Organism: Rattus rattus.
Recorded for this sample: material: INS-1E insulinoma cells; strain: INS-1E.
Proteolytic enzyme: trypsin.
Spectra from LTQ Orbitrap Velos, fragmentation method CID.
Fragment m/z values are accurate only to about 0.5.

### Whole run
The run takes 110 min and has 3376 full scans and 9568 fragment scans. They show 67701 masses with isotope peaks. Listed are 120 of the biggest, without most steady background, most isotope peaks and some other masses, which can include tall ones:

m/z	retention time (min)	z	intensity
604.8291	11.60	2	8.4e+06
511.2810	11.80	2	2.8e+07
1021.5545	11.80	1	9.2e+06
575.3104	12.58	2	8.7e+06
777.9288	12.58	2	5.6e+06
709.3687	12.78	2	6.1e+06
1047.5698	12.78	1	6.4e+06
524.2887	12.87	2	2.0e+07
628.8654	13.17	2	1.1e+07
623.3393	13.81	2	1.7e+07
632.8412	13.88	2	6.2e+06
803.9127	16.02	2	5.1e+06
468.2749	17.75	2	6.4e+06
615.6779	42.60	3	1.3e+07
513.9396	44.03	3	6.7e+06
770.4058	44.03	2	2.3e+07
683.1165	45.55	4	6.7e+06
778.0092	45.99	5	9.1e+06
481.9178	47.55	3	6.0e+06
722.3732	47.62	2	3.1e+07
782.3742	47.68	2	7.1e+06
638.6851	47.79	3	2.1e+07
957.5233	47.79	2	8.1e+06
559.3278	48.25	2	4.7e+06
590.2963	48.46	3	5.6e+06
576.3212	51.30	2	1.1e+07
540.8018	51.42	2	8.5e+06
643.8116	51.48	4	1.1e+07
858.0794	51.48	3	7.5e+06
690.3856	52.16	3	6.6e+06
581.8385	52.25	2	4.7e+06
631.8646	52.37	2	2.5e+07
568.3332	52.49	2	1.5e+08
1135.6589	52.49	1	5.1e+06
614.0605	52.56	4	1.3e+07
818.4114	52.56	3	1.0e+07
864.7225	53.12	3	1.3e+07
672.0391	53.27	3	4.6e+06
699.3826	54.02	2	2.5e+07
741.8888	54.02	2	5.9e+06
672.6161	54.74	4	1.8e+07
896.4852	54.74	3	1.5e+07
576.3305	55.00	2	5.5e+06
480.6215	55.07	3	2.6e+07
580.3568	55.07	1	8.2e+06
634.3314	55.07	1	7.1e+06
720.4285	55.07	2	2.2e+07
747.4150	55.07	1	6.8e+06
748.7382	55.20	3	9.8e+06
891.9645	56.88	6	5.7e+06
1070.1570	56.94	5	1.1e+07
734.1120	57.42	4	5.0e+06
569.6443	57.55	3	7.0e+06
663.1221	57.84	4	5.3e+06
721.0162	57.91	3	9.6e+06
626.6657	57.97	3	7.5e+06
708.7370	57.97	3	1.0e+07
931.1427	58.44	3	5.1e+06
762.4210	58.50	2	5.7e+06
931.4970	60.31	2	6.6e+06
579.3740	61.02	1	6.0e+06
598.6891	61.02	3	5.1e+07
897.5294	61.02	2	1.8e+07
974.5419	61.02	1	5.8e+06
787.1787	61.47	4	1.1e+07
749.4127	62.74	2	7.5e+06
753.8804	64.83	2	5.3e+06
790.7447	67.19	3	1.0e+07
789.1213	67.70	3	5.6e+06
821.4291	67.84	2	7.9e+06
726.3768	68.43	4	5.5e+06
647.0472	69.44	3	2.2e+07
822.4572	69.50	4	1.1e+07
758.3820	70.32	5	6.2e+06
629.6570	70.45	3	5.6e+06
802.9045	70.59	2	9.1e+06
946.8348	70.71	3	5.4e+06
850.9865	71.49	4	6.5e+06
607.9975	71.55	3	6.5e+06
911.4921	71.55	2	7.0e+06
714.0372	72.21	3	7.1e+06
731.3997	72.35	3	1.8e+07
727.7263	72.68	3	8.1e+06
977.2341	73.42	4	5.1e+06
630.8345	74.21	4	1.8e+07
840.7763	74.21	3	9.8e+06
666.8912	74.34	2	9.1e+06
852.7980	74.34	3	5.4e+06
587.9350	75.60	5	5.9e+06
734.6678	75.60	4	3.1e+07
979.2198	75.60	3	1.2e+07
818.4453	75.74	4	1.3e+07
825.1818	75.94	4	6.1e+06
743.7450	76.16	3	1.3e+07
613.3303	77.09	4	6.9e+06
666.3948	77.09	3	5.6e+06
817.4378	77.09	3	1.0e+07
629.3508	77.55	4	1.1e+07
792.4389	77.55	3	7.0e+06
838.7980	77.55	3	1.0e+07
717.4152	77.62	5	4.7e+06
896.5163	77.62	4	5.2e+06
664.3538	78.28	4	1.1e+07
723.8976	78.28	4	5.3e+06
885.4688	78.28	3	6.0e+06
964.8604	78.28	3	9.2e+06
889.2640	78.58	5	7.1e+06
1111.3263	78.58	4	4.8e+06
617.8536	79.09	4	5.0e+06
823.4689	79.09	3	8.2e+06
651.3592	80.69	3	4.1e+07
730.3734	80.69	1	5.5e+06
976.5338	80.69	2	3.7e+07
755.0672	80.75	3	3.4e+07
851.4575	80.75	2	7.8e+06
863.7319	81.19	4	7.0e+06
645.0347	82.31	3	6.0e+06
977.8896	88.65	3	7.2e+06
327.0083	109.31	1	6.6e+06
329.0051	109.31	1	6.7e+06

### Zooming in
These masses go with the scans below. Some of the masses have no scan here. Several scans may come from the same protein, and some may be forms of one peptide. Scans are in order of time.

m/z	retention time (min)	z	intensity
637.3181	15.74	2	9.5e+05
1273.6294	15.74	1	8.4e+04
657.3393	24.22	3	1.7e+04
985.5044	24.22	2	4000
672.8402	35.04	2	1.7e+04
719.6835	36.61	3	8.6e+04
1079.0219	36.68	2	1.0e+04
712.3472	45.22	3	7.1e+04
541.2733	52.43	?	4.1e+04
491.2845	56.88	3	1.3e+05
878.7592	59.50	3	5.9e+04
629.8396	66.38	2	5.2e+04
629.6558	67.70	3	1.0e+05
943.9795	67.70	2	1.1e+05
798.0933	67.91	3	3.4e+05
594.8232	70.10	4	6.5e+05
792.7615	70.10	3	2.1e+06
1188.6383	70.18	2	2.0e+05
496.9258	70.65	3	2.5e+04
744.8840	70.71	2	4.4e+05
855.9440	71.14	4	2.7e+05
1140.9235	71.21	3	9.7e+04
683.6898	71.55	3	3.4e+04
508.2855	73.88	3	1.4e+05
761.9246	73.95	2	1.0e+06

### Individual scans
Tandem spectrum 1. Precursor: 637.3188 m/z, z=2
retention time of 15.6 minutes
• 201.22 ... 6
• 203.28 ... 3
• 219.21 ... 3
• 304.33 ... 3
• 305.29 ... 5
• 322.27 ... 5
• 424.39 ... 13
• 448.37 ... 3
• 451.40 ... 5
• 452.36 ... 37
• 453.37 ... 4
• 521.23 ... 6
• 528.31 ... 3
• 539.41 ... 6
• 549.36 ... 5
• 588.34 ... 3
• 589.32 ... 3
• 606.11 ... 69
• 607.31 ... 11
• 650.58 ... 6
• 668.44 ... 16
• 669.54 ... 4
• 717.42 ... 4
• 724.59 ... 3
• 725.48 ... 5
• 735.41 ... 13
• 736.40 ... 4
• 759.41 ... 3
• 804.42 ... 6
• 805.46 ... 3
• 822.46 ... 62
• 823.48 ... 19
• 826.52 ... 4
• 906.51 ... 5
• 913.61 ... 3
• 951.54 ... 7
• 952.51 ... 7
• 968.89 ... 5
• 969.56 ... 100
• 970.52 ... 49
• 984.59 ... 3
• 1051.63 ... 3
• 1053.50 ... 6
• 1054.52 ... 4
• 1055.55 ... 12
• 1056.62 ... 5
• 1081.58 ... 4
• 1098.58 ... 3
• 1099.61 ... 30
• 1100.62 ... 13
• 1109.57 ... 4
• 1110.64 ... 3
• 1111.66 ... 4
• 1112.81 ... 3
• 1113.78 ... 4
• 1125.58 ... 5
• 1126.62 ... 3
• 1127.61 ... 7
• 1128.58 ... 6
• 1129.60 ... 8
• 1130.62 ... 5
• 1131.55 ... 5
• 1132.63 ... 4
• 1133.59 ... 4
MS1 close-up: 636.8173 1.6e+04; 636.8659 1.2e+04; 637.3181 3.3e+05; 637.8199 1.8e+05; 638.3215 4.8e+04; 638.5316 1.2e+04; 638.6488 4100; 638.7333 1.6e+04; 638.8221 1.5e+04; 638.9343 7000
Peptide matches:
- (itraq8)-FSEGTSADR (0.99)
From: 26S proteasome regulatory subunit 10B (Psmc6, A6KDZ6, Rattus norvegicus)
Peaks accounted for: 822.46 y8, 452.36 b1, 1099.61 b8, 823.48 y8 13C, 668.44 b3, 1100.62 b8 13C, 735.41 y7, 424.39 a1, 539.41 b2, 804.42 y8-H2O, 549.36 y5, 725.48 b4, 453.37 b1 13C, 669.54 b3 13C, 717.42 y7-H2O, 736.40 y7 13C, 826.52 b5, 1081.58 b8-H2O, 984.59 b7, 448.37 y4, 589.32 y6-NH3, 588.34 y6-H2O, 913.61 b6

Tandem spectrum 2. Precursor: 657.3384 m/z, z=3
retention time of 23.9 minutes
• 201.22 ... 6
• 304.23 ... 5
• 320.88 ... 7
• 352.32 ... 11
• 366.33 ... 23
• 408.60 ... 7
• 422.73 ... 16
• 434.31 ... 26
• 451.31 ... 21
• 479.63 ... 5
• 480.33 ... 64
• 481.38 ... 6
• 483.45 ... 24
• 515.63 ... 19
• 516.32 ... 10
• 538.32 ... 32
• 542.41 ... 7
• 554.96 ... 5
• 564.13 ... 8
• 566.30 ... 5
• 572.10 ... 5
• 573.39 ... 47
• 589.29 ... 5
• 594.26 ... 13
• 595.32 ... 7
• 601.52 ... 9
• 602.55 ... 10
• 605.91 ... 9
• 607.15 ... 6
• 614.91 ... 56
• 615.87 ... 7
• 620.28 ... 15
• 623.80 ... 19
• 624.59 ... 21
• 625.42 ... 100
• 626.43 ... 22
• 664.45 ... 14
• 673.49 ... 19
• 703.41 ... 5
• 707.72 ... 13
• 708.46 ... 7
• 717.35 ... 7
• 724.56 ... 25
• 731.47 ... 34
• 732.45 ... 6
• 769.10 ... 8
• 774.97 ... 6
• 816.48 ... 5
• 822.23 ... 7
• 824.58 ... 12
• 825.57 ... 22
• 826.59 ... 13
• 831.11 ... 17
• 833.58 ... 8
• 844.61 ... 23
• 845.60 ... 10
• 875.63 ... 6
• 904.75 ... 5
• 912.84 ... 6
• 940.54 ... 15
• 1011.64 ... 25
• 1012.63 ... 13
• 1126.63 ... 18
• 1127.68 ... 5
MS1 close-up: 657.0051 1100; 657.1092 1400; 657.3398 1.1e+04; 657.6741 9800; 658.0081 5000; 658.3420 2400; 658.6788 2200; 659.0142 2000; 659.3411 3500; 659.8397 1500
Peptide matches:
- (itraq8)-EC(cam)HLN(deam)ADTVSSK(itraq8) (0.98)
From: AP-2 complex subunit beta (Ap2b1, P62944, Rattus norvegicus)
Peaks accounted for: 625.42 y3, 480.33 b5^2, 614.91 b8-H2O^2, 573.39 b7^2, 731.47 b3, 538.32 y2, 434.31 b1, 724.56 y4, 1011.64 y7, 844.61 b4, 366.33 b3^2, 825.57 y5, 626.43 y3 13C, 451.31 y1, 515.63 b6^2, 623.80 b8^2, 673.49 b9^2, 1126.63 y8, 422.73 b4^2, 940.54 y6, 620.28 y9^2, 664.45 b9-H2O^2, 1012.63 y7 13C, 826.59 y5 13C, 594.26 b2, 845.60 b4 13C, 769.10 y11^2, 732.45 b3 13C, 554.96 y8-H2O^2, 816.48 a4, 703.41 a3, 1127.68 y8 13C, 566.30 a2

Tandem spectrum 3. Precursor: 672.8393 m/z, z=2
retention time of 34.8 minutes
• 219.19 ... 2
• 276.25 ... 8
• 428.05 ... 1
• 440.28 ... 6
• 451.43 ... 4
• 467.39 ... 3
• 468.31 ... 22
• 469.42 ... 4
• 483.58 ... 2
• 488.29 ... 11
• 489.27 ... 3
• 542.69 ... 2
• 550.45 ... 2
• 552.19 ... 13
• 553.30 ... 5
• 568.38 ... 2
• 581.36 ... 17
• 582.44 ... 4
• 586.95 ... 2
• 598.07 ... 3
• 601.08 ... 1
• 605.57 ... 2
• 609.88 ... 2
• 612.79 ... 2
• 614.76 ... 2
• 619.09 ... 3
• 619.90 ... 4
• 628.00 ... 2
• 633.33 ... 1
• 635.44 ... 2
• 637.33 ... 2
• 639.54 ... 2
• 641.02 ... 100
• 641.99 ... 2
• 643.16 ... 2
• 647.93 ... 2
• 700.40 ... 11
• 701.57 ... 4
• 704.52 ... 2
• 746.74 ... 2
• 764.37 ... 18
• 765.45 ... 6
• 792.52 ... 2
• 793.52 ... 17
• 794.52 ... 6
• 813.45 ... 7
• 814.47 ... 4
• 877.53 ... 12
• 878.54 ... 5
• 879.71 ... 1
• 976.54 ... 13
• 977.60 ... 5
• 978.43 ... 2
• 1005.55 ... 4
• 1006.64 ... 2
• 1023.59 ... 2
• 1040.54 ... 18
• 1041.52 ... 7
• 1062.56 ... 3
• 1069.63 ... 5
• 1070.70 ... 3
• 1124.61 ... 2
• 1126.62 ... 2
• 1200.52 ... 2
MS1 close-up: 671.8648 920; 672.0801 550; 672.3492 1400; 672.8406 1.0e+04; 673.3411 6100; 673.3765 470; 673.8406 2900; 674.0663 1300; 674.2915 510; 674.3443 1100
Peptide matches:
- (itraq8)-YIPDM(ox)ETR (0.35)
From: Eukaryotic translation initiation factor 2-alpha kinase 3 (Eif2ak3, Q9Z1Z1, Rattus norvegicus), if the peptide is right
Peaks accounted for: 468.31 b1, 764.37 y6, 793.52 b4, 581.36 b2, 552.19 y4, 877.53 y7, 276.25 y2, 765.45 y6 13C, 794.52 b4 13C, 440.28 a1, 878.54 y7 13C, 553.30 y4 13C, 1069.63 b6, 582.44 b2 13C, 469.42 b1 13C, 1070.70 b6 13C

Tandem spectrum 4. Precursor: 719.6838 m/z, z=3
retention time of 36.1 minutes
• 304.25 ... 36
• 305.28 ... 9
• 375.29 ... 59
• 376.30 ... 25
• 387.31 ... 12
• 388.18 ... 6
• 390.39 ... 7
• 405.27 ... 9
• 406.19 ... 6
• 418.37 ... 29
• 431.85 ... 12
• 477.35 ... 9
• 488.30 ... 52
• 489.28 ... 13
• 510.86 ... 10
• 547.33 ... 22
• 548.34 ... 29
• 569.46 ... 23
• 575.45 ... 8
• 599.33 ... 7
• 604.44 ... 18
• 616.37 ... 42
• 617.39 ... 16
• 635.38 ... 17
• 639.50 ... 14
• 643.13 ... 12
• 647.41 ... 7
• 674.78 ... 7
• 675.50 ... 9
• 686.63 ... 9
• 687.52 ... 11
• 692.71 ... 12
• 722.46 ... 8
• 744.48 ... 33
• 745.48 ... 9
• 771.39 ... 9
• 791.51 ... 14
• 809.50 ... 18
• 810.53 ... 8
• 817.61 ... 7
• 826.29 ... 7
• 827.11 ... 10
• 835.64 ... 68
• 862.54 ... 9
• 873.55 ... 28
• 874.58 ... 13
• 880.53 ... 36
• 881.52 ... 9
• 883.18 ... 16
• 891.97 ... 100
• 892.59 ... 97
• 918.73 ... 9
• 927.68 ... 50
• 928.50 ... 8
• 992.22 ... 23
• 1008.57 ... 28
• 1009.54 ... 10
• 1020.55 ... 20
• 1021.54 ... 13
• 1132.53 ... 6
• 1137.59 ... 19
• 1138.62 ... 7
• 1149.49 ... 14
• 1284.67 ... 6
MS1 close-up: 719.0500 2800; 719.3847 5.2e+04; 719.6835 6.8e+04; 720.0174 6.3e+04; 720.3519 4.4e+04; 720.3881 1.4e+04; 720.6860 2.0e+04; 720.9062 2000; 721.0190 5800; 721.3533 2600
Peptide matches:
- (itraq8)-ATASSSAQEM(ox)EQQLAER (0.99)
From: COP9 (Constitutive photomorphogenic) homolog, subunit 7b (Arabidopsis thaliana) (Predicted), isoform CRA_b (Cops7b, A6JWJ3, Rattus norvegicus)
Peaks accounted for: 835.64 b13^2, 375.29 y3, 488.30 y4, 927.68 b15^2, 616.37 y5, 880.53 b7, 304.25 y2, 744.48 y6, 548.34 b3, 873.55 y7, 1008.57 b8, 569.46 b9^2, 992.22 b16^2, 1020.55 y8, 1137.59 b9, 809.50 b6, 635.38 b4, 883.18 b14-H2O^2 or y16-NH3^2, 1149.49 y9, 791.51 b6-H2O, 639.50 y10^2, 489.28 y4 13C, 1021.54 y8 13C, 874.58 y7 13C, 643.13 b10^2, 510.86 y8^2, 1009.54 b8 13C, 862.54 b7-H2O, 771.39 b12^2, 881.52 b7 13C, 745.48 y6 13C, 477.35 b2, 918.73 b15-H2O^2, 575.45 y9^2, 722.46 b5, 810.53 b6 13C, 826.29 b13-H2O^2, 674.78 y11^2, 599.33 y5-NH3, 1138.62 b9 13C, 1284.67 b10, 1132.53 y9-NH3

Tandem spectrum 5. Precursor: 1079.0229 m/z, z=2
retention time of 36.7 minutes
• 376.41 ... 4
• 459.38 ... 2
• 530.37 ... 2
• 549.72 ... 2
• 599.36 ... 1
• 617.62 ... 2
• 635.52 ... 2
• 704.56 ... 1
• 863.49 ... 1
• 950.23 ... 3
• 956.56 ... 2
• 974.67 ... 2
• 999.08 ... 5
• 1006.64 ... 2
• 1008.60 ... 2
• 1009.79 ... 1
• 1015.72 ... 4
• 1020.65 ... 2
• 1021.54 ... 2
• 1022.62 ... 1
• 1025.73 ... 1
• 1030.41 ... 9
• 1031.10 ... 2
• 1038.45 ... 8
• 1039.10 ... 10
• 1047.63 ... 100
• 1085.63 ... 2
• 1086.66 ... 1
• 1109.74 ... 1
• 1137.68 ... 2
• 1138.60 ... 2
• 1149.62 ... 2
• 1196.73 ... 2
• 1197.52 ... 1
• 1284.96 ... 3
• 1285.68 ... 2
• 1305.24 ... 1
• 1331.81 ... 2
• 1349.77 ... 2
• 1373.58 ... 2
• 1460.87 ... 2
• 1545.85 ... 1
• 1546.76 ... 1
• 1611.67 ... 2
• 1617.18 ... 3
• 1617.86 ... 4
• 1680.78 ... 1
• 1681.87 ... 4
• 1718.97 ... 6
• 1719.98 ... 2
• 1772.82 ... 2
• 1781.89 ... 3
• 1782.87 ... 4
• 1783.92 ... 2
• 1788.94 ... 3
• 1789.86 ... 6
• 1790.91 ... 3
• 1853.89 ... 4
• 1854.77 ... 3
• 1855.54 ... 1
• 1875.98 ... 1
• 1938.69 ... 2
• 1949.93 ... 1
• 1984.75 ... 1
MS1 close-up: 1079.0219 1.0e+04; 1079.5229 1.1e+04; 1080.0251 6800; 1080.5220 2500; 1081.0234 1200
Peptide matches:
- (itraq8)-ATASSSAQEM(ox)EQQLAER (0.90)
From: COP9 (Constitutive photomorphogenic) homolog, subunit 7b (Arabidopsis thaliana) (Predicted), isoform CRA_b (Cops7b, A6JWJ3, Rattus norvegicus)
Peaks accounted for: 1853.89 b15, 1782.87 b14, 376.41 b1, 1854.77 b15 13C, 1781.89 y16, 459.38 b2-H2O, 1783.92 b14 13C, 1331.81 y11-NH3, 635.52 b4, 530.37 b3-H2O, 1137.68 b9

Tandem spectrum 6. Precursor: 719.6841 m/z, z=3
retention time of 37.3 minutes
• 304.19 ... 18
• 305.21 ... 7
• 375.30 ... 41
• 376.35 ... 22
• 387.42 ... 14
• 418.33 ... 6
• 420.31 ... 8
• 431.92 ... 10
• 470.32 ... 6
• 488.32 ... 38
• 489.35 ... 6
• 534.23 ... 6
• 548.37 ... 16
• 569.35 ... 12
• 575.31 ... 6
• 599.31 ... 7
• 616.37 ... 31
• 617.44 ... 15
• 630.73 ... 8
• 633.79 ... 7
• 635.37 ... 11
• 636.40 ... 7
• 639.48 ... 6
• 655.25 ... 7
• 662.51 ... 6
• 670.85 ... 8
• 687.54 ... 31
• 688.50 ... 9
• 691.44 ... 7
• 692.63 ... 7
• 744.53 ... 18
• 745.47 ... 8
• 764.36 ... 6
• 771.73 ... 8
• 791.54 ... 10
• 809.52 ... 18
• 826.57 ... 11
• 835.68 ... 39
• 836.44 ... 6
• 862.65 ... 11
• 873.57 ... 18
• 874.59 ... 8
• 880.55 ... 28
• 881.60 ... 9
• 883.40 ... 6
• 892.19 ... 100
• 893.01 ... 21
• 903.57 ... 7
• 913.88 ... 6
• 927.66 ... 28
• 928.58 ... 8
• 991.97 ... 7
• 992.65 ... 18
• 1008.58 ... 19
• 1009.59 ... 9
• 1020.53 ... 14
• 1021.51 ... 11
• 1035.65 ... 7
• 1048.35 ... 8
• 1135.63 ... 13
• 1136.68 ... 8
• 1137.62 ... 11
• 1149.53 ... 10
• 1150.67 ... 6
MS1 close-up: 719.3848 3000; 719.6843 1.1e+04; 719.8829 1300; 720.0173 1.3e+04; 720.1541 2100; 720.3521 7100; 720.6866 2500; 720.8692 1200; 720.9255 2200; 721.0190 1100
The same precursor as scan 4. Shared peaks include that scan's y4, y5, y6, y7, y8, y9, y9^2 and y10^2.
Peptide matches:
- (itraq8)-ATASSSAQEM(ox)EQQLAER (0.99)
From: COP9 (Constitutive photomorphogenic) homolog, subunit 7b (Arabidopsis thaliana) (Predicted), isoform CRA_b (Cops7b, A6JWJ3, Rattus norvegicus)
Peaks accounted for: 892.19 b14^2, 375.30 y3, 835.68 b13^2, 488.32 y4, 616.37 y5, 880.55 b7, 927.66 b15^2, 1008.58 b8, 304.19 y2, 744.53 y6, 809.52 b6, 873.57 y7, 548.37 b3, 1020.53 y8, 569.35 b9^2, 1137.62 b9, 826.57 b13-H2O^2, 1021.51 y8 13C, 635.37 b4, 1149.53 y9, 791.54 b6-H2O, 1009.59 b8 13C, 881.60 b7 13C, 745.47 y6 13C, 874.59 y7 13C, 991.97 b16^2, 599.31 y5-NH3, 575.31 y9^2, 1150.67 y9 13C, 489.35 y4 13C, 639.48 y10^2, 470.32 y4-H2O

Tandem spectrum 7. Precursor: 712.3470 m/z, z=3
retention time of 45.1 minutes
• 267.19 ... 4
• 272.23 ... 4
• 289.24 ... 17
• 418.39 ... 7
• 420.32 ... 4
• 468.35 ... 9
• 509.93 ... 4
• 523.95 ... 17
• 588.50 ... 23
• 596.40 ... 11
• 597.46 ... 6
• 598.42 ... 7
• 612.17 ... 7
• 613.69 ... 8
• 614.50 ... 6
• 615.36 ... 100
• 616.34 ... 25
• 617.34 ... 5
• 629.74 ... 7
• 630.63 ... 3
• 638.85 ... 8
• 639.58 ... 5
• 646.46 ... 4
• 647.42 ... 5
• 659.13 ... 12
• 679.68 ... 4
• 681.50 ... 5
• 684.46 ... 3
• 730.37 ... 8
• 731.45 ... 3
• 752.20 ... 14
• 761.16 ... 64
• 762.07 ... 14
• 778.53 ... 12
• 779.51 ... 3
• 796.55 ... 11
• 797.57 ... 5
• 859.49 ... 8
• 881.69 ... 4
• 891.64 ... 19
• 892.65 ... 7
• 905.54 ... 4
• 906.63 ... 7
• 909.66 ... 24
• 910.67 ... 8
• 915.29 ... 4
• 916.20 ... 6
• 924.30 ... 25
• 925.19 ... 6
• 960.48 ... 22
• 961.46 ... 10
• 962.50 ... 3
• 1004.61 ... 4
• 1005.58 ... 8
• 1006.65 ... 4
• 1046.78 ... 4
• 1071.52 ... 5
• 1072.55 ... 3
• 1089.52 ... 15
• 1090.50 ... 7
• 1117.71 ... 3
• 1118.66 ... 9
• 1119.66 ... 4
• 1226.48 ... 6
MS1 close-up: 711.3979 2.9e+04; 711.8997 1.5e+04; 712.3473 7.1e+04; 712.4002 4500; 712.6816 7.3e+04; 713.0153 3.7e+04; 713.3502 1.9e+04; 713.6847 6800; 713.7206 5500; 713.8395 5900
Peptide matches:
- (itraq8)-YQLSIHETEDPNDNR (0.99)
From: Sodium/potassium-transporting ATPase subunit alpha-3 (Atp1a3, P06687, Rattus norvegicus)
Peaks accounted for: 615.36 y5, 761.16 b10^2, 924.30 b13^2, 616.34 y5 13C, 909.66 b5, 588.50 b7^2, 960.48 y8, 891.64 b5-H2O, 289.24 y2, 523.95 b6^2, 1089.52 y9, 752.20 b10-H2O^2, 778.53 b4-H2O, 596.40 b2, 796.55 b4, 961.46 y8 13C, 468.35 b1, 638.85 b8^2, 730.37 y6, 910.67 b5 13C, 859.49 y7, 1090.50 y9 13C, 598.42 y5-NH3, 597.46 b2 13C, 1226.48 y10, 681.50 a3, 1071.52 y9-H2O, 797.57 b4 13C, 272.23 y2-NH3, 1046.78 b6, 1072.55 y9-H2O 13C, 731.45 y6 13C

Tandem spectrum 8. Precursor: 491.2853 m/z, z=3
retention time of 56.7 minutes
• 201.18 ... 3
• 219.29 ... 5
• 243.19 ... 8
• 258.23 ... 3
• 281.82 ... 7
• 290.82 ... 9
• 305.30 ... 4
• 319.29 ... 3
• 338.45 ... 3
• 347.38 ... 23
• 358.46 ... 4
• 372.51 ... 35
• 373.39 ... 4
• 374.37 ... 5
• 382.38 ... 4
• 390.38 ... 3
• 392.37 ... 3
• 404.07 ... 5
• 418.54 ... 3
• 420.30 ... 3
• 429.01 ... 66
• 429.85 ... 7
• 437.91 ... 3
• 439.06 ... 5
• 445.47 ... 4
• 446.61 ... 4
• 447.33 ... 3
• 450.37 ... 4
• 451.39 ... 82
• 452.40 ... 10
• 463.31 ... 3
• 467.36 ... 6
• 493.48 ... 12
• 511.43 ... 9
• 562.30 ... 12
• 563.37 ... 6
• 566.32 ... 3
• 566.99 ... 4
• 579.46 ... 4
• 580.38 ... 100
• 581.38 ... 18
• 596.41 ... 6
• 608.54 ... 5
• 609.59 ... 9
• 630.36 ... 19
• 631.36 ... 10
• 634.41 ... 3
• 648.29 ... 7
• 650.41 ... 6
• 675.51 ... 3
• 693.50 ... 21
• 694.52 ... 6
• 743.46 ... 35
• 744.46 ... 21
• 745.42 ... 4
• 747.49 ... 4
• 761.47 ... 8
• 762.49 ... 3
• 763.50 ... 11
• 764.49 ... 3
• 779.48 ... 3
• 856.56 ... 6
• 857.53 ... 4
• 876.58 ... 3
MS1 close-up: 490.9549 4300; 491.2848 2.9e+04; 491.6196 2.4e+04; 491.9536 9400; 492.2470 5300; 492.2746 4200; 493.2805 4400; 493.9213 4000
Peptide matches:
- (itraq8)-SGMLQAEK(itraq8) (0.60)
From: Nucleoprotein TPR (Tpr, F1MA98, Rattus norvegicus), if the peptide is right
Peaks accounted for: 580.38 y2 or b3, 451.39 y1, 347.38 b4^2, 693.50 b4, 562.30 b3-H2O or y2-H2O, 452.40 y1 13C, 290.82 y2^2 or b3^2, 511.43 b7^2, 761.47 y4-H2O, 694.52 b4 13C, 762.49 y4-H2O 13C, 390.38 y4^2, 392.37 b1, 779.48 y4

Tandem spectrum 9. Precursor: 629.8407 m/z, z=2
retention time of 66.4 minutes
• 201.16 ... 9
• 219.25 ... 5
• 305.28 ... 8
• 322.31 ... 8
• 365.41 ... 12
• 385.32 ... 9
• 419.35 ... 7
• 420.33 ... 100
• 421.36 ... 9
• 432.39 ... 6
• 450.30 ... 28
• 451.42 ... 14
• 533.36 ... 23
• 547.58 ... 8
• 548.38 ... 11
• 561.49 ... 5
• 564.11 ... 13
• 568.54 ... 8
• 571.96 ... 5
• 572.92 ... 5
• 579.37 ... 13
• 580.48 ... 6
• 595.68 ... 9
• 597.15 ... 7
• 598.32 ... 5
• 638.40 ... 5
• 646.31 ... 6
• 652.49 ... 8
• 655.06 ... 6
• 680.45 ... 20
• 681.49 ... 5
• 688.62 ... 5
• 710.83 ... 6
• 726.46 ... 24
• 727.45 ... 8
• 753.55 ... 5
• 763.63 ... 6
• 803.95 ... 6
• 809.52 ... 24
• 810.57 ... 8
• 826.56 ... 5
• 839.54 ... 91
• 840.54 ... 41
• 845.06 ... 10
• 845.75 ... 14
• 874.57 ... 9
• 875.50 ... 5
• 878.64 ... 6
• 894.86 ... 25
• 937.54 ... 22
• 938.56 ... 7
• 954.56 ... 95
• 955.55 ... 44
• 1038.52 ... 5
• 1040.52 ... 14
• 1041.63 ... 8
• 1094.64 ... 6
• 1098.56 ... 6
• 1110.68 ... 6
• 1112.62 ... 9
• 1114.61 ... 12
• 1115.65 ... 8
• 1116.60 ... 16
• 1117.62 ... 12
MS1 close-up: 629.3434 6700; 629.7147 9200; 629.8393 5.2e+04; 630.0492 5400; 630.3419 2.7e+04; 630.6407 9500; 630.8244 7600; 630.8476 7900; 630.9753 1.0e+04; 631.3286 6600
Peptide matches:
- (itraq8)-DLFEQFR (0.95)
From: Dymeclin (Dym, B4F766, Rattus norvegicus)
Peaks accounted for: 420.33 b1, 839.54 y6, 840.54 y6 13C, 450.30 y3, 809.52 b4, 726.46 y5, 533.36 b2, 937.54 b5, 680.45 b3, 579.37 y4, 421.36 b1 13C, 322.31 y2, 652.49 a3, 727.45 y5 13C, 810.57 b4 13C, 305.28 y2-NH3, 938.56 b5 13C, 432.39 y3-H2O, 580.48 y4 13C, 561.49 y4-H2O, 681.49 b3 13C

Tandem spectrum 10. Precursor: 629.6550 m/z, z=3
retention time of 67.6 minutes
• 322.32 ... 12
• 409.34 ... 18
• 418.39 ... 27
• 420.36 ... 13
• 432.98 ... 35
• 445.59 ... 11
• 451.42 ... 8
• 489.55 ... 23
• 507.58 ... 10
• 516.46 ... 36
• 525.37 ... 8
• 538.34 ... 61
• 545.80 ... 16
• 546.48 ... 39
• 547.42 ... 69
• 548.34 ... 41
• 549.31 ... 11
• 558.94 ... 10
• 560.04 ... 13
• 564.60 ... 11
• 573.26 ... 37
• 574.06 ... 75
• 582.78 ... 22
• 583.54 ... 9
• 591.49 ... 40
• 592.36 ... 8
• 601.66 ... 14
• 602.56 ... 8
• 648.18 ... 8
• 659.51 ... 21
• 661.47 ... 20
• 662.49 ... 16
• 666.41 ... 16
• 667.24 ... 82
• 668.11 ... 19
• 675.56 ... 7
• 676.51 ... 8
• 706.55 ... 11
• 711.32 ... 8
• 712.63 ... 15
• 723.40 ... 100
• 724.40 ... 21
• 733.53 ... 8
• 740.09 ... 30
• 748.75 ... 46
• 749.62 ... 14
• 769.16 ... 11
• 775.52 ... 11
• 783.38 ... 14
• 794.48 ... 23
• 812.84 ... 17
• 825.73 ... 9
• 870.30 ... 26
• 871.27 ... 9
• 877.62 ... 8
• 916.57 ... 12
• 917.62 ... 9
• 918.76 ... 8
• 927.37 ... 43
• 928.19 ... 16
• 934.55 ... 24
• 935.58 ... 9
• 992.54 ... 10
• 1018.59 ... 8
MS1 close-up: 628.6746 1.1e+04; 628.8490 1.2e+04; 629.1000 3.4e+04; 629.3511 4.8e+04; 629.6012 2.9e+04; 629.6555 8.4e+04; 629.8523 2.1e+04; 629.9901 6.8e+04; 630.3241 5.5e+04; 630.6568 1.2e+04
Peptide matches:
- (itraq8)-LQIW(diox)DTAGQESFR (0.90)
From: Ras-related protein Rab-2A (Rab2a, P05712, Rattus norvegicus)
Peaks accounted for: 723.40 y6, 574.06 b7-H2O^2, 547.42 b6^2, 538.34 y4, 546.48 b2, 740.09 b10^2, 418.39 b1, 794.48 y7, 724.40 y6 13C, 659.51 b3, 409.34 y3, 666.41 y5, 783.38 b11^2, 322.32 y2, 992.54 b5 or y9-H2O, 877.62 b4, 675.56 b9^2

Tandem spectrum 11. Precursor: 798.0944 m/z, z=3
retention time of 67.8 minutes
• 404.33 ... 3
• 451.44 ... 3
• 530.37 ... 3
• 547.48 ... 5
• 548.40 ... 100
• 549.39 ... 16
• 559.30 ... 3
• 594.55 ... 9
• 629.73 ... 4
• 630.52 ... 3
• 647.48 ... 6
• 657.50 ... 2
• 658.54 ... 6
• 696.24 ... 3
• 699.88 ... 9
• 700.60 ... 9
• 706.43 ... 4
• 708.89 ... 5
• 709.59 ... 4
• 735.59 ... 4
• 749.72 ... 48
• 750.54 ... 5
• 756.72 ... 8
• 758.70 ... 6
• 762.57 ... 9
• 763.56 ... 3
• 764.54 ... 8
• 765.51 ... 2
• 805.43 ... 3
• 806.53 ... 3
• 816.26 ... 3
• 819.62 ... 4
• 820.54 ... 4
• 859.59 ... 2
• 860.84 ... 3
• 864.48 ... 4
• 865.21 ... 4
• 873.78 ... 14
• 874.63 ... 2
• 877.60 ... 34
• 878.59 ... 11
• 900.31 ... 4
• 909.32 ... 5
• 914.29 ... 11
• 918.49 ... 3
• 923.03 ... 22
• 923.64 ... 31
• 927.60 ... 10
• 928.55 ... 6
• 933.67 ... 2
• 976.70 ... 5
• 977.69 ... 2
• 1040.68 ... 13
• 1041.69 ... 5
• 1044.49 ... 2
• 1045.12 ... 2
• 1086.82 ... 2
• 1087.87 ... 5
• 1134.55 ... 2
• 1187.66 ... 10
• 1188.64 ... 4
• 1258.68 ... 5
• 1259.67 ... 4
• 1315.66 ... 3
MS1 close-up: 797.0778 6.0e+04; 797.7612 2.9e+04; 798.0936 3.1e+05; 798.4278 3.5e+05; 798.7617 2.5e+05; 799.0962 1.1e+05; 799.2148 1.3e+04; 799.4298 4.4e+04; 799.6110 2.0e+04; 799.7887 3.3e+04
Peptide matches:
- (itraq8)-VC(cam)ALYIM(diox)AGTVDDVPK(itraq8) (0.75)
From: Malectin (Mlec, Q5FVQ4, Rattus norvegicus), if the peptide is right
Peaks accounted for: 548.40 y2, 749.72 b11-H2O^2, 877.60 y5, 923.03 b14^2, 549.39 y2 13C, 873.78 b13^2, 878.59 y5 13C, 1187.66 b7, 699.88 b10-H2O^2, 762.57 y4, 594.55 y9-H2O^2 or b7^2, 658.54 b9^2, 647.48 y3, 976.70 y6, 1258.68 b8, 708.89 b10^2, 1259.67 b8 13C, 864.48 b13-H2O^2, 404.33 b1, 451.44 y1, 763.56 y4 13C, 1315.66 b9, 977.69 y6 13C, 1134.55 y8

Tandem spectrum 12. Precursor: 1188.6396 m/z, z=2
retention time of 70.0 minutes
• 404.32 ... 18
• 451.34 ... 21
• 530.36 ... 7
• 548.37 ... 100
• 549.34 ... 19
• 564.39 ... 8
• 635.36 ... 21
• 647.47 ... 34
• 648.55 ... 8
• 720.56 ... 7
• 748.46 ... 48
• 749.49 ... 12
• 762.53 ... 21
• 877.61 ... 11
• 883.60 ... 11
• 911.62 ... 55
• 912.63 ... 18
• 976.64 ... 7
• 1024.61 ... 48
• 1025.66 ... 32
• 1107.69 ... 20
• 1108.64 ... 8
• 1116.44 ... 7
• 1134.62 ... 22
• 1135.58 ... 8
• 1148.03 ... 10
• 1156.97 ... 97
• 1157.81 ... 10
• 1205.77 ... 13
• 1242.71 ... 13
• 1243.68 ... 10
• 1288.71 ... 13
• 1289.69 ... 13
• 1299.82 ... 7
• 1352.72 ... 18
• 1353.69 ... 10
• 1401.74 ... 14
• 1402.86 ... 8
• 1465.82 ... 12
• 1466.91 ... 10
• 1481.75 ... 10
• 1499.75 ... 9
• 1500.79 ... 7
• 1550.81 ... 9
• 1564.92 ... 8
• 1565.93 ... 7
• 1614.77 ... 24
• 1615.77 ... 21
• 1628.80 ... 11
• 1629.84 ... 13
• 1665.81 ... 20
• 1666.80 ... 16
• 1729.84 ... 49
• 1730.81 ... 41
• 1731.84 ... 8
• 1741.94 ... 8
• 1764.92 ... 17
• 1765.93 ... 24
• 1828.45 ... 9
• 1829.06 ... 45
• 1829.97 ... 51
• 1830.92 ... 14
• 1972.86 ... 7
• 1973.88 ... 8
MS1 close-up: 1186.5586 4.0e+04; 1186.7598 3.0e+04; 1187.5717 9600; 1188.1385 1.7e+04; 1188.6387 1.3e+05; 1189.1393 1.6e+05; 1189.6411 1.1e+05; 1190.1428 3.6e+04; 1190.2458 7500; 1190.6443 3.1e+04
Peptide matches:
- (itraq8)-VC(cam)ALYIM(ox)AGTVDDVPK(itraq8) (0.99)
From: Malectin (Mlec, Q5FVQ4, Rattus norvegicus)
Peaks accounted for: 548.37 y2, 911.62 b5, 1829.97 b14 13C, 1729.84 b13, 748.46 b4, 1024.61 b6, 1829.06 b14, 1730.81 b13 13C, 647.47 y3, 1025.66 b6 13C, 1614.77 b12, 1134.62 y8, 451.34 y1, 635.36 b3, 762.53 y4, 1615.77 b12 13C, 549.34 y2 13C, 1352.72 y10, 404.32 b1, 912.63 b5 13C, 1242.71 b8, 1205.77 y9, 1629.84 y12 13C, 749.49 b4 13C, 1465.82 y11, 877.61 y5, 883.60 a5, 1628.80 y12, 1466.91 y11 13C, 1481.75 b11-H2O, 1243.68 b8 13C, 1353.69 y10 13C, 1499.75 b11, 1135.58 y8 13C, 564.39 b2, 1973.88 y15 13C, 1741.94 y13, 648.55 y3 13C, 976.64 y6, 1500.79 b11 13C, 530.36 y2-H2O, 1299.82 b9, 1972.86 y15, 720.56 a4

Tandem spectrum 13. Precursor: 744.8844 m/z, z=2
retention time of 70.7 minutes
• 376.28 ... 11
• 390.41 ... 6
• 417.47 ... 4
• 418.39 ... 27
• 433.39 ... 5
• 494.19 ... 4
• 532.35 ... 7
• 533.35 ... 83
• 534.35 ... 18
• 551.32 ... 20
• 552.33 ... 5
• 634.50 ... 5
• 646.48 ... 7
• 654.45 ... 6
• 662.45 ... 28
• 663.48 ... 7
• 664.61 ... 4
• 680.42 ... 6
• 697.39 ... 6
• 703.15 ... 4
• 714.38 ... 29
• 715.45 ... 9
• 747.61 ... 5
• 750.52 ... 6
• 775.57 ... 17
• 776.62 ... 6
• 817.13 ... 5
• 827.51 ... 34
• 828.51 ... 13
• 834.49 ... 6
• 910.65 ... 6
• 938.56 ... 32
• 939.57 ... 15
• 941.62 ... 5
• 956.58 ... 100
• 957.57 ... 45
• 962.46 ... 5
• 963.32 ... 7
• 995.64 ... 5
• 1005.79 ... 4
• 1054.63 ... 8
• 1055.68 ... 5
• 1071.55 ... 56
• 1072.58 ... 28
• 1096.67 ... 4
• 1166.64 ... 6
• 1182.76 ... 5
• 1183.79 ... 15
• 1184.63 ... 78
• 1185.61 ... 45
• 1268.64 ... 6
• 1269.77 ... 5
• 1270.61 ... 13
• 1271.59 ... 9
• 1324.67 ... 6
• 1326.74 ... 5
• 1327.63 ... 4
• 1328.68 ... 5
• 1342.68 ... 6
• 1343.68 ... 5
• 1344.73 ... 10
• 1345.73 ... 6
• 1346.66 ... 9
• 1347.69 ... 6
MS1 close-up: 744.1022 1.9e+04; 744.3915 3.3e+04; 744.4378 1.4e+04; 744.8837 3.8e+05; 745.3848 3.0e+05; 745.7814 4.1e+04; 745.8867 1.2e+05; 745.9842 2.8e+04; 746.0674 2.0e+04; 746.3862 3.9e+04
Peptide matches:
- (itraq8)-LDELYGTW(diox)R (0.85)
From: Large ribosomal subunit protein uL4 (Rpl4, P50878, Rattus norvegicus)
Peaks accounted for: 956.58 y7, 533.35 b2, 1071.55 y8, 957.57 y7 13C, 827.51 y6, 938.56 b5, 714.38 y5, 1072.58 y8 13C, 662.45 b3, 418.39 b1, 551.32 y4, 775.57 b4, 939.57 b5 13C, 828.51 y6 13C, 376.28 y2-NH3, 715.45 y5 13C, 663.48 b3 13C, 776.62 b4 13C, 697.39 y5-NH3, 910.65 a5, 390.41 a1, 634.50 a3, 747.61 a4, 995.64 b6, 552.33 y4 13C, 494.19 y3, 1096.67 b7

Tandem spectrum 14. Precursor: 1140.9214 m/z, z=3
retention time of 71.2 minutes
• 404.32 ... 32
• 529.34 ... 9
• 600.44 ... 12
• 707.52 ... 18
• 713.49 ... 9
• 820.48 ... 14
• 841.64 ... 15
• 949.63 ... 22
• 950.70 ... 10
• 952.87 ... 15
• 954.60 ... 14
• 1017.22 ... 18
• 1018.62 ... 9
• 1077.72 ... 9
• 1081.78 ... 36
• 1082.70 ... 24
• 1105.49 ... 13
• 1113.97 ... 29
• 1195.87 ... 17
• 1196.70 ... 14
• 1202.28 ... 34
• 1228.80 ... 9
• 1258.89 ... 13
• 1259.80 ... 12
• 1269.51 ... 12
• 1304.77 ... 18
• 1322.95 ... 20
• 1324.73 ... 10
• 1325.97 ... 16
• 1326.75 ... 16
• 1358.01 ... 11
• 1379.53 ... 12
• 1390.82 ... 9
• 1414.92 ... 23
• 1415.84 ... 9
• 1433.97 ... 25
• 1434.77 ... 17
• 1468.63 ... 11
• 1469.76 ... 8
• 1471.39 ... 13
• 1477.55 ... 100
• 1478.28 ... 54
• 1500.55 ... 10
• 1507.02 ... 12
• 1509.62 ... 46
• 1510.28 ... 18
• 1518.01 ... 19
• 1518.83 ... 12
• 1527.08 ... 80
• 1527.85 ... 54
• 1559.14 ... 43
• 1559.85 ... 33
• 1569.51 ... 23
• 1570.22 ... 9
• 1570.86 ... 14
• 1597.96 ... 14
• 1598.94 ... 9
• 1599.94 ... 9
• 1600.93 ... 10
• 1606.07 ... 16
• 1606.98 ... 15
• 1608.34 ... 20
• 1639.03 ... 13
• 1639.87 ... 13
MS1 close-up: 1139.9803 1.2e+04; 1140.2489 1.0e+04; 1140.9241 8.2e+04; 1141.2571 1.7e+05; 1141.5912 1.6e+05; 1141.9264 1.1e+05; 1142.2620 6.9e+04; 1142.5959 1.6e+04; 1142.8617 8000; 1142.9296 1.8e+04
Peptide matches:
- (itraq8)-VSSELEQARPQTSGEEELQLQLALAM(ox)SR (0.99)
From: Epsin-2 (Epn2, Q9Z1Z3, Rattus norvegicus)
Peaks accounted for: 1509.62 y27^2, 1081.78 b17^2, 1202.28 b19^2, 404.32 b1, 1414.92 b23^2, 949.63 b6, 1322.95 b21^2, 1518.01 y13, 1017.22 b16^2, 1304.77 b9, 707.52 b4, 952.87 b15^2, 820.48 b5, 1258.89 b20^2, 1471.39 b24^2, 1259.80 y11, 1507.02 b25^2, 1518.83 y13 13C, 1379.53 b22^2, 1358.01 y24^2, 950.70 b6 13C, 1018.62 y9, 1077.72 b7

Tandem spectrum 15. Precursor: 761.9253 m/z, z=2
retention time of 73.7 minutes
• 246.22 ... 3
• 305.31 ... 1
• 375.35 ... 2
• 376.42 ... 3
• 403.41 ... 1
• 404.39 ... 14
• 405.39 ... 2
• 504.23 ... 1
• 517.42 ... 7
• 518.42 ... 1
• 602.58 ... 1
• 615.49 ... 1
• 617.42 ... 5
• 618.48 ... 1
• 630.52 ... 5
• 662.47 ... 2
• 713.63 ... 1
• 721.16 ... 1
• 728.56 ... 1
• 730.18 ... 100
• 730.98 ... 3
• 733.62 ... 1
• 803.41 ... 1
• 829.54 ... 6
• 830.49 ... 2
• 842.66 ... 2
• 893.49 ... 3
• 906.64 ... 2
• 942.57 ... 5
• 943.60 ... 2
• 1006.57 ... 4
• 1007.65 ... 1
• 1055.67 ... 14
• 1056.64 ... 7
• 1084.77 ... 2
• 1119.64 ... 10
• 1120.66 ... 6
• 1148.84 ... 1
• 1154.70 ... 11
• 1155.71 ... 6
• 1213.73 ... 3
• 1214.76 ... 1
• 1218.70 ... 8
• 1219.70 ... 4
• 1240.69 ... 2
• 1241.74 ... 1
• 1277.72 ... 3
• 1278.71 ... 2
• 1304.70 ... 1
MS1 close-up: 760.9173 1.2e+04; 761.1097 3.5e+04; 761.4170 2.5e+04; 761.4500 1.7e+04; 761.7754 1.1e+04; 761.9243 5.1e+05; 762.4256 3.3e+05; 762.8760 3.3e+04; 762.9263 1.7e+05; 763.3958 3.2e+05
Peptide matches:
- (itraq8)-VLLM(ox)ELEEAR (0.99)
From: Nucleoprotein TPR (Tpr, F1MA98, Rattus norvegicus)
Peaks accounted for: 404.39 b1, 1119.64 y9, 517.42 b2, 1120.66 y9 13C, 617.42 y5, 630.52 b3, 1006.57 y8, 246.22 y2, 893.49 y7, 1277.72 b8, 376.42 a1, 375.35 y3, 906.64 b5, 1278.71 b8 13C, 405.39 b1 13C, 518.42 b2 13C, 1007.65 y8 13C, 618.48 y5 13C

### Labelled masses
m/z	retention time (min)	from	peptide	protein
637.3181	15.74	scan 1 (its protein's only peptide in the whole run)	(itraq8)-FSEGTSADR	Psmc6 (rests on one peptide)
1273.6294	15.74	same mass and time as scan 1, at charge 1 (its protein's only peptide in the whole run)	(itraq8)-FSEGTSADR	Psmc6 (rests on one peptide)
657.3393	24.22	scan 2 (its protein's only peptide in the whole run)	(itraq8)-EC(cam)HLN(deam)ADTVSSK(itraq8)	Ap2b1 (rests on one peptide)
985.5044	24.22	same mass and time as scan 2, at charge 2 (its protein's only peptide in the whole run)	(itraq8)-EC(cam)HLN(deam)ADTVSSK(itraq8)	Ap2b1 (rests on one peptide)
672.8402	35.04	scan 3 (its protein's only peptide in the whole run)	(itraq8)-YIPDM(ox)ETR (only a guess)	Eif2ak3, if the peptide is right (rests on one peptide)
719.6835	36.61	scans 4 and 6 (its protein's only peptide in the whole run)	(itraq8)-ATASSSAQEM(ox)EQQLAER	Cops7b (rests on one peptide)
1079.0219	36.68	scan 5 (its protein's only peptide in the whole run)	(itraq8)-ATASSSAQEM(ox)EQQLAER	Cops7b (rests on one peptide)
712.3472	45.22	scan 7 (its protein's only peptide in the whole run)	(itraq8)-YQLSIHETEDPNDNR	Atp1a3 (rests on one peptide)
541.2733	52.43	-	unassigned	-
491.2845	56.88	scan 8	(itraq8)-SGMLQAEK(itraq8) (uncertain)	Tpr, if the peptide is right
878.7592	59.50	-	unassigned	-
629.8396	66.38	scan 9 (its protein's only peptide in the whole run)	(itraq8)-DLFEQFR	Dym (rests on one peptide)
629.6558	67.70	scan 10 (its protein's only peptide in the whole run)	(itraq8)-LQIW(diox)DTAGQESFR	Rab2a (rests on one peptide)
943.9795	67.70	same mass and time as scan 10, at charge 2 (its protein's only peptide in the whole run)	(itraq8)-LQIW(diox)DTAGQESFR	Rab2a (rests on one peptide)
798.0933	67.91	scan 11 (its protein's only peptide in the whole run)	(itraq8)-VC(cam)ALYIM(diox)AGTVDDVPK(itraq8) (uncertain)	Mlec, if the peptide is right (rests on one peptide)
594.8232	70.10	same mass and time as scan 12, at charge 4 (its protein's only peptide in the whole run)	(itraq8)-VC(cam)ALYIM(ox)AGTVDDVPK(itraq8)	Mlec (rests on one peptide)
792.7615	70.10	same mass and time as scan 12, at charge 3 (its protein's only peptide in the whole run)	(itraq8)-VC(cam)ALYIM(ox)AGTVDDVPK(itraq8)	Mlec (rests on one peptide)
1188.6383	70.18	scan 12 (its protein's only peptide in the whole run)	(itraq8)-VC(cam)ALYIM(ox)AGTVDDVPK(itraq8)	Mlec (rests on one peptide)
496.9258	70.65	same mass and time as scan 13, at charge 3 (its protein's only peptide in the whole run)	(itraq8)-LDELYGTW(diox)R	Rpl4 (rests on one peptide)
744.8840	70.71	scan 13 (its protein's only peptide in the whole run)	(itraq8)-LDELYGTW(diox)R	Rpl4 (rests on one peptide)
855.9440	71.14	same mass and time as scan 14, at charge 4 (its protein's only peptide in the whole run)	(itraq8)-VSSELEQARPQTSGEEELQLQLALAM(ox)SR	Epn2 (rests on one peptide)
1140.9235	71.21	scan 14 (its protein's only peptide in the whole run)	(itraq8)-VSSELEQARPQTSGEEELQLQLALAM(ox)SR	Epn2 (rests on one peptide)
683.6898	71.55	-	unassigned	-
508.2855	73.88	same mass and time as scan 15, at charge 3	(itraq8)-VLLM(ox)ELEEAR	Tpr
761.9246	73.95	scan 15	(itraq8)-VLLM(ox)ELEEAR	Tpr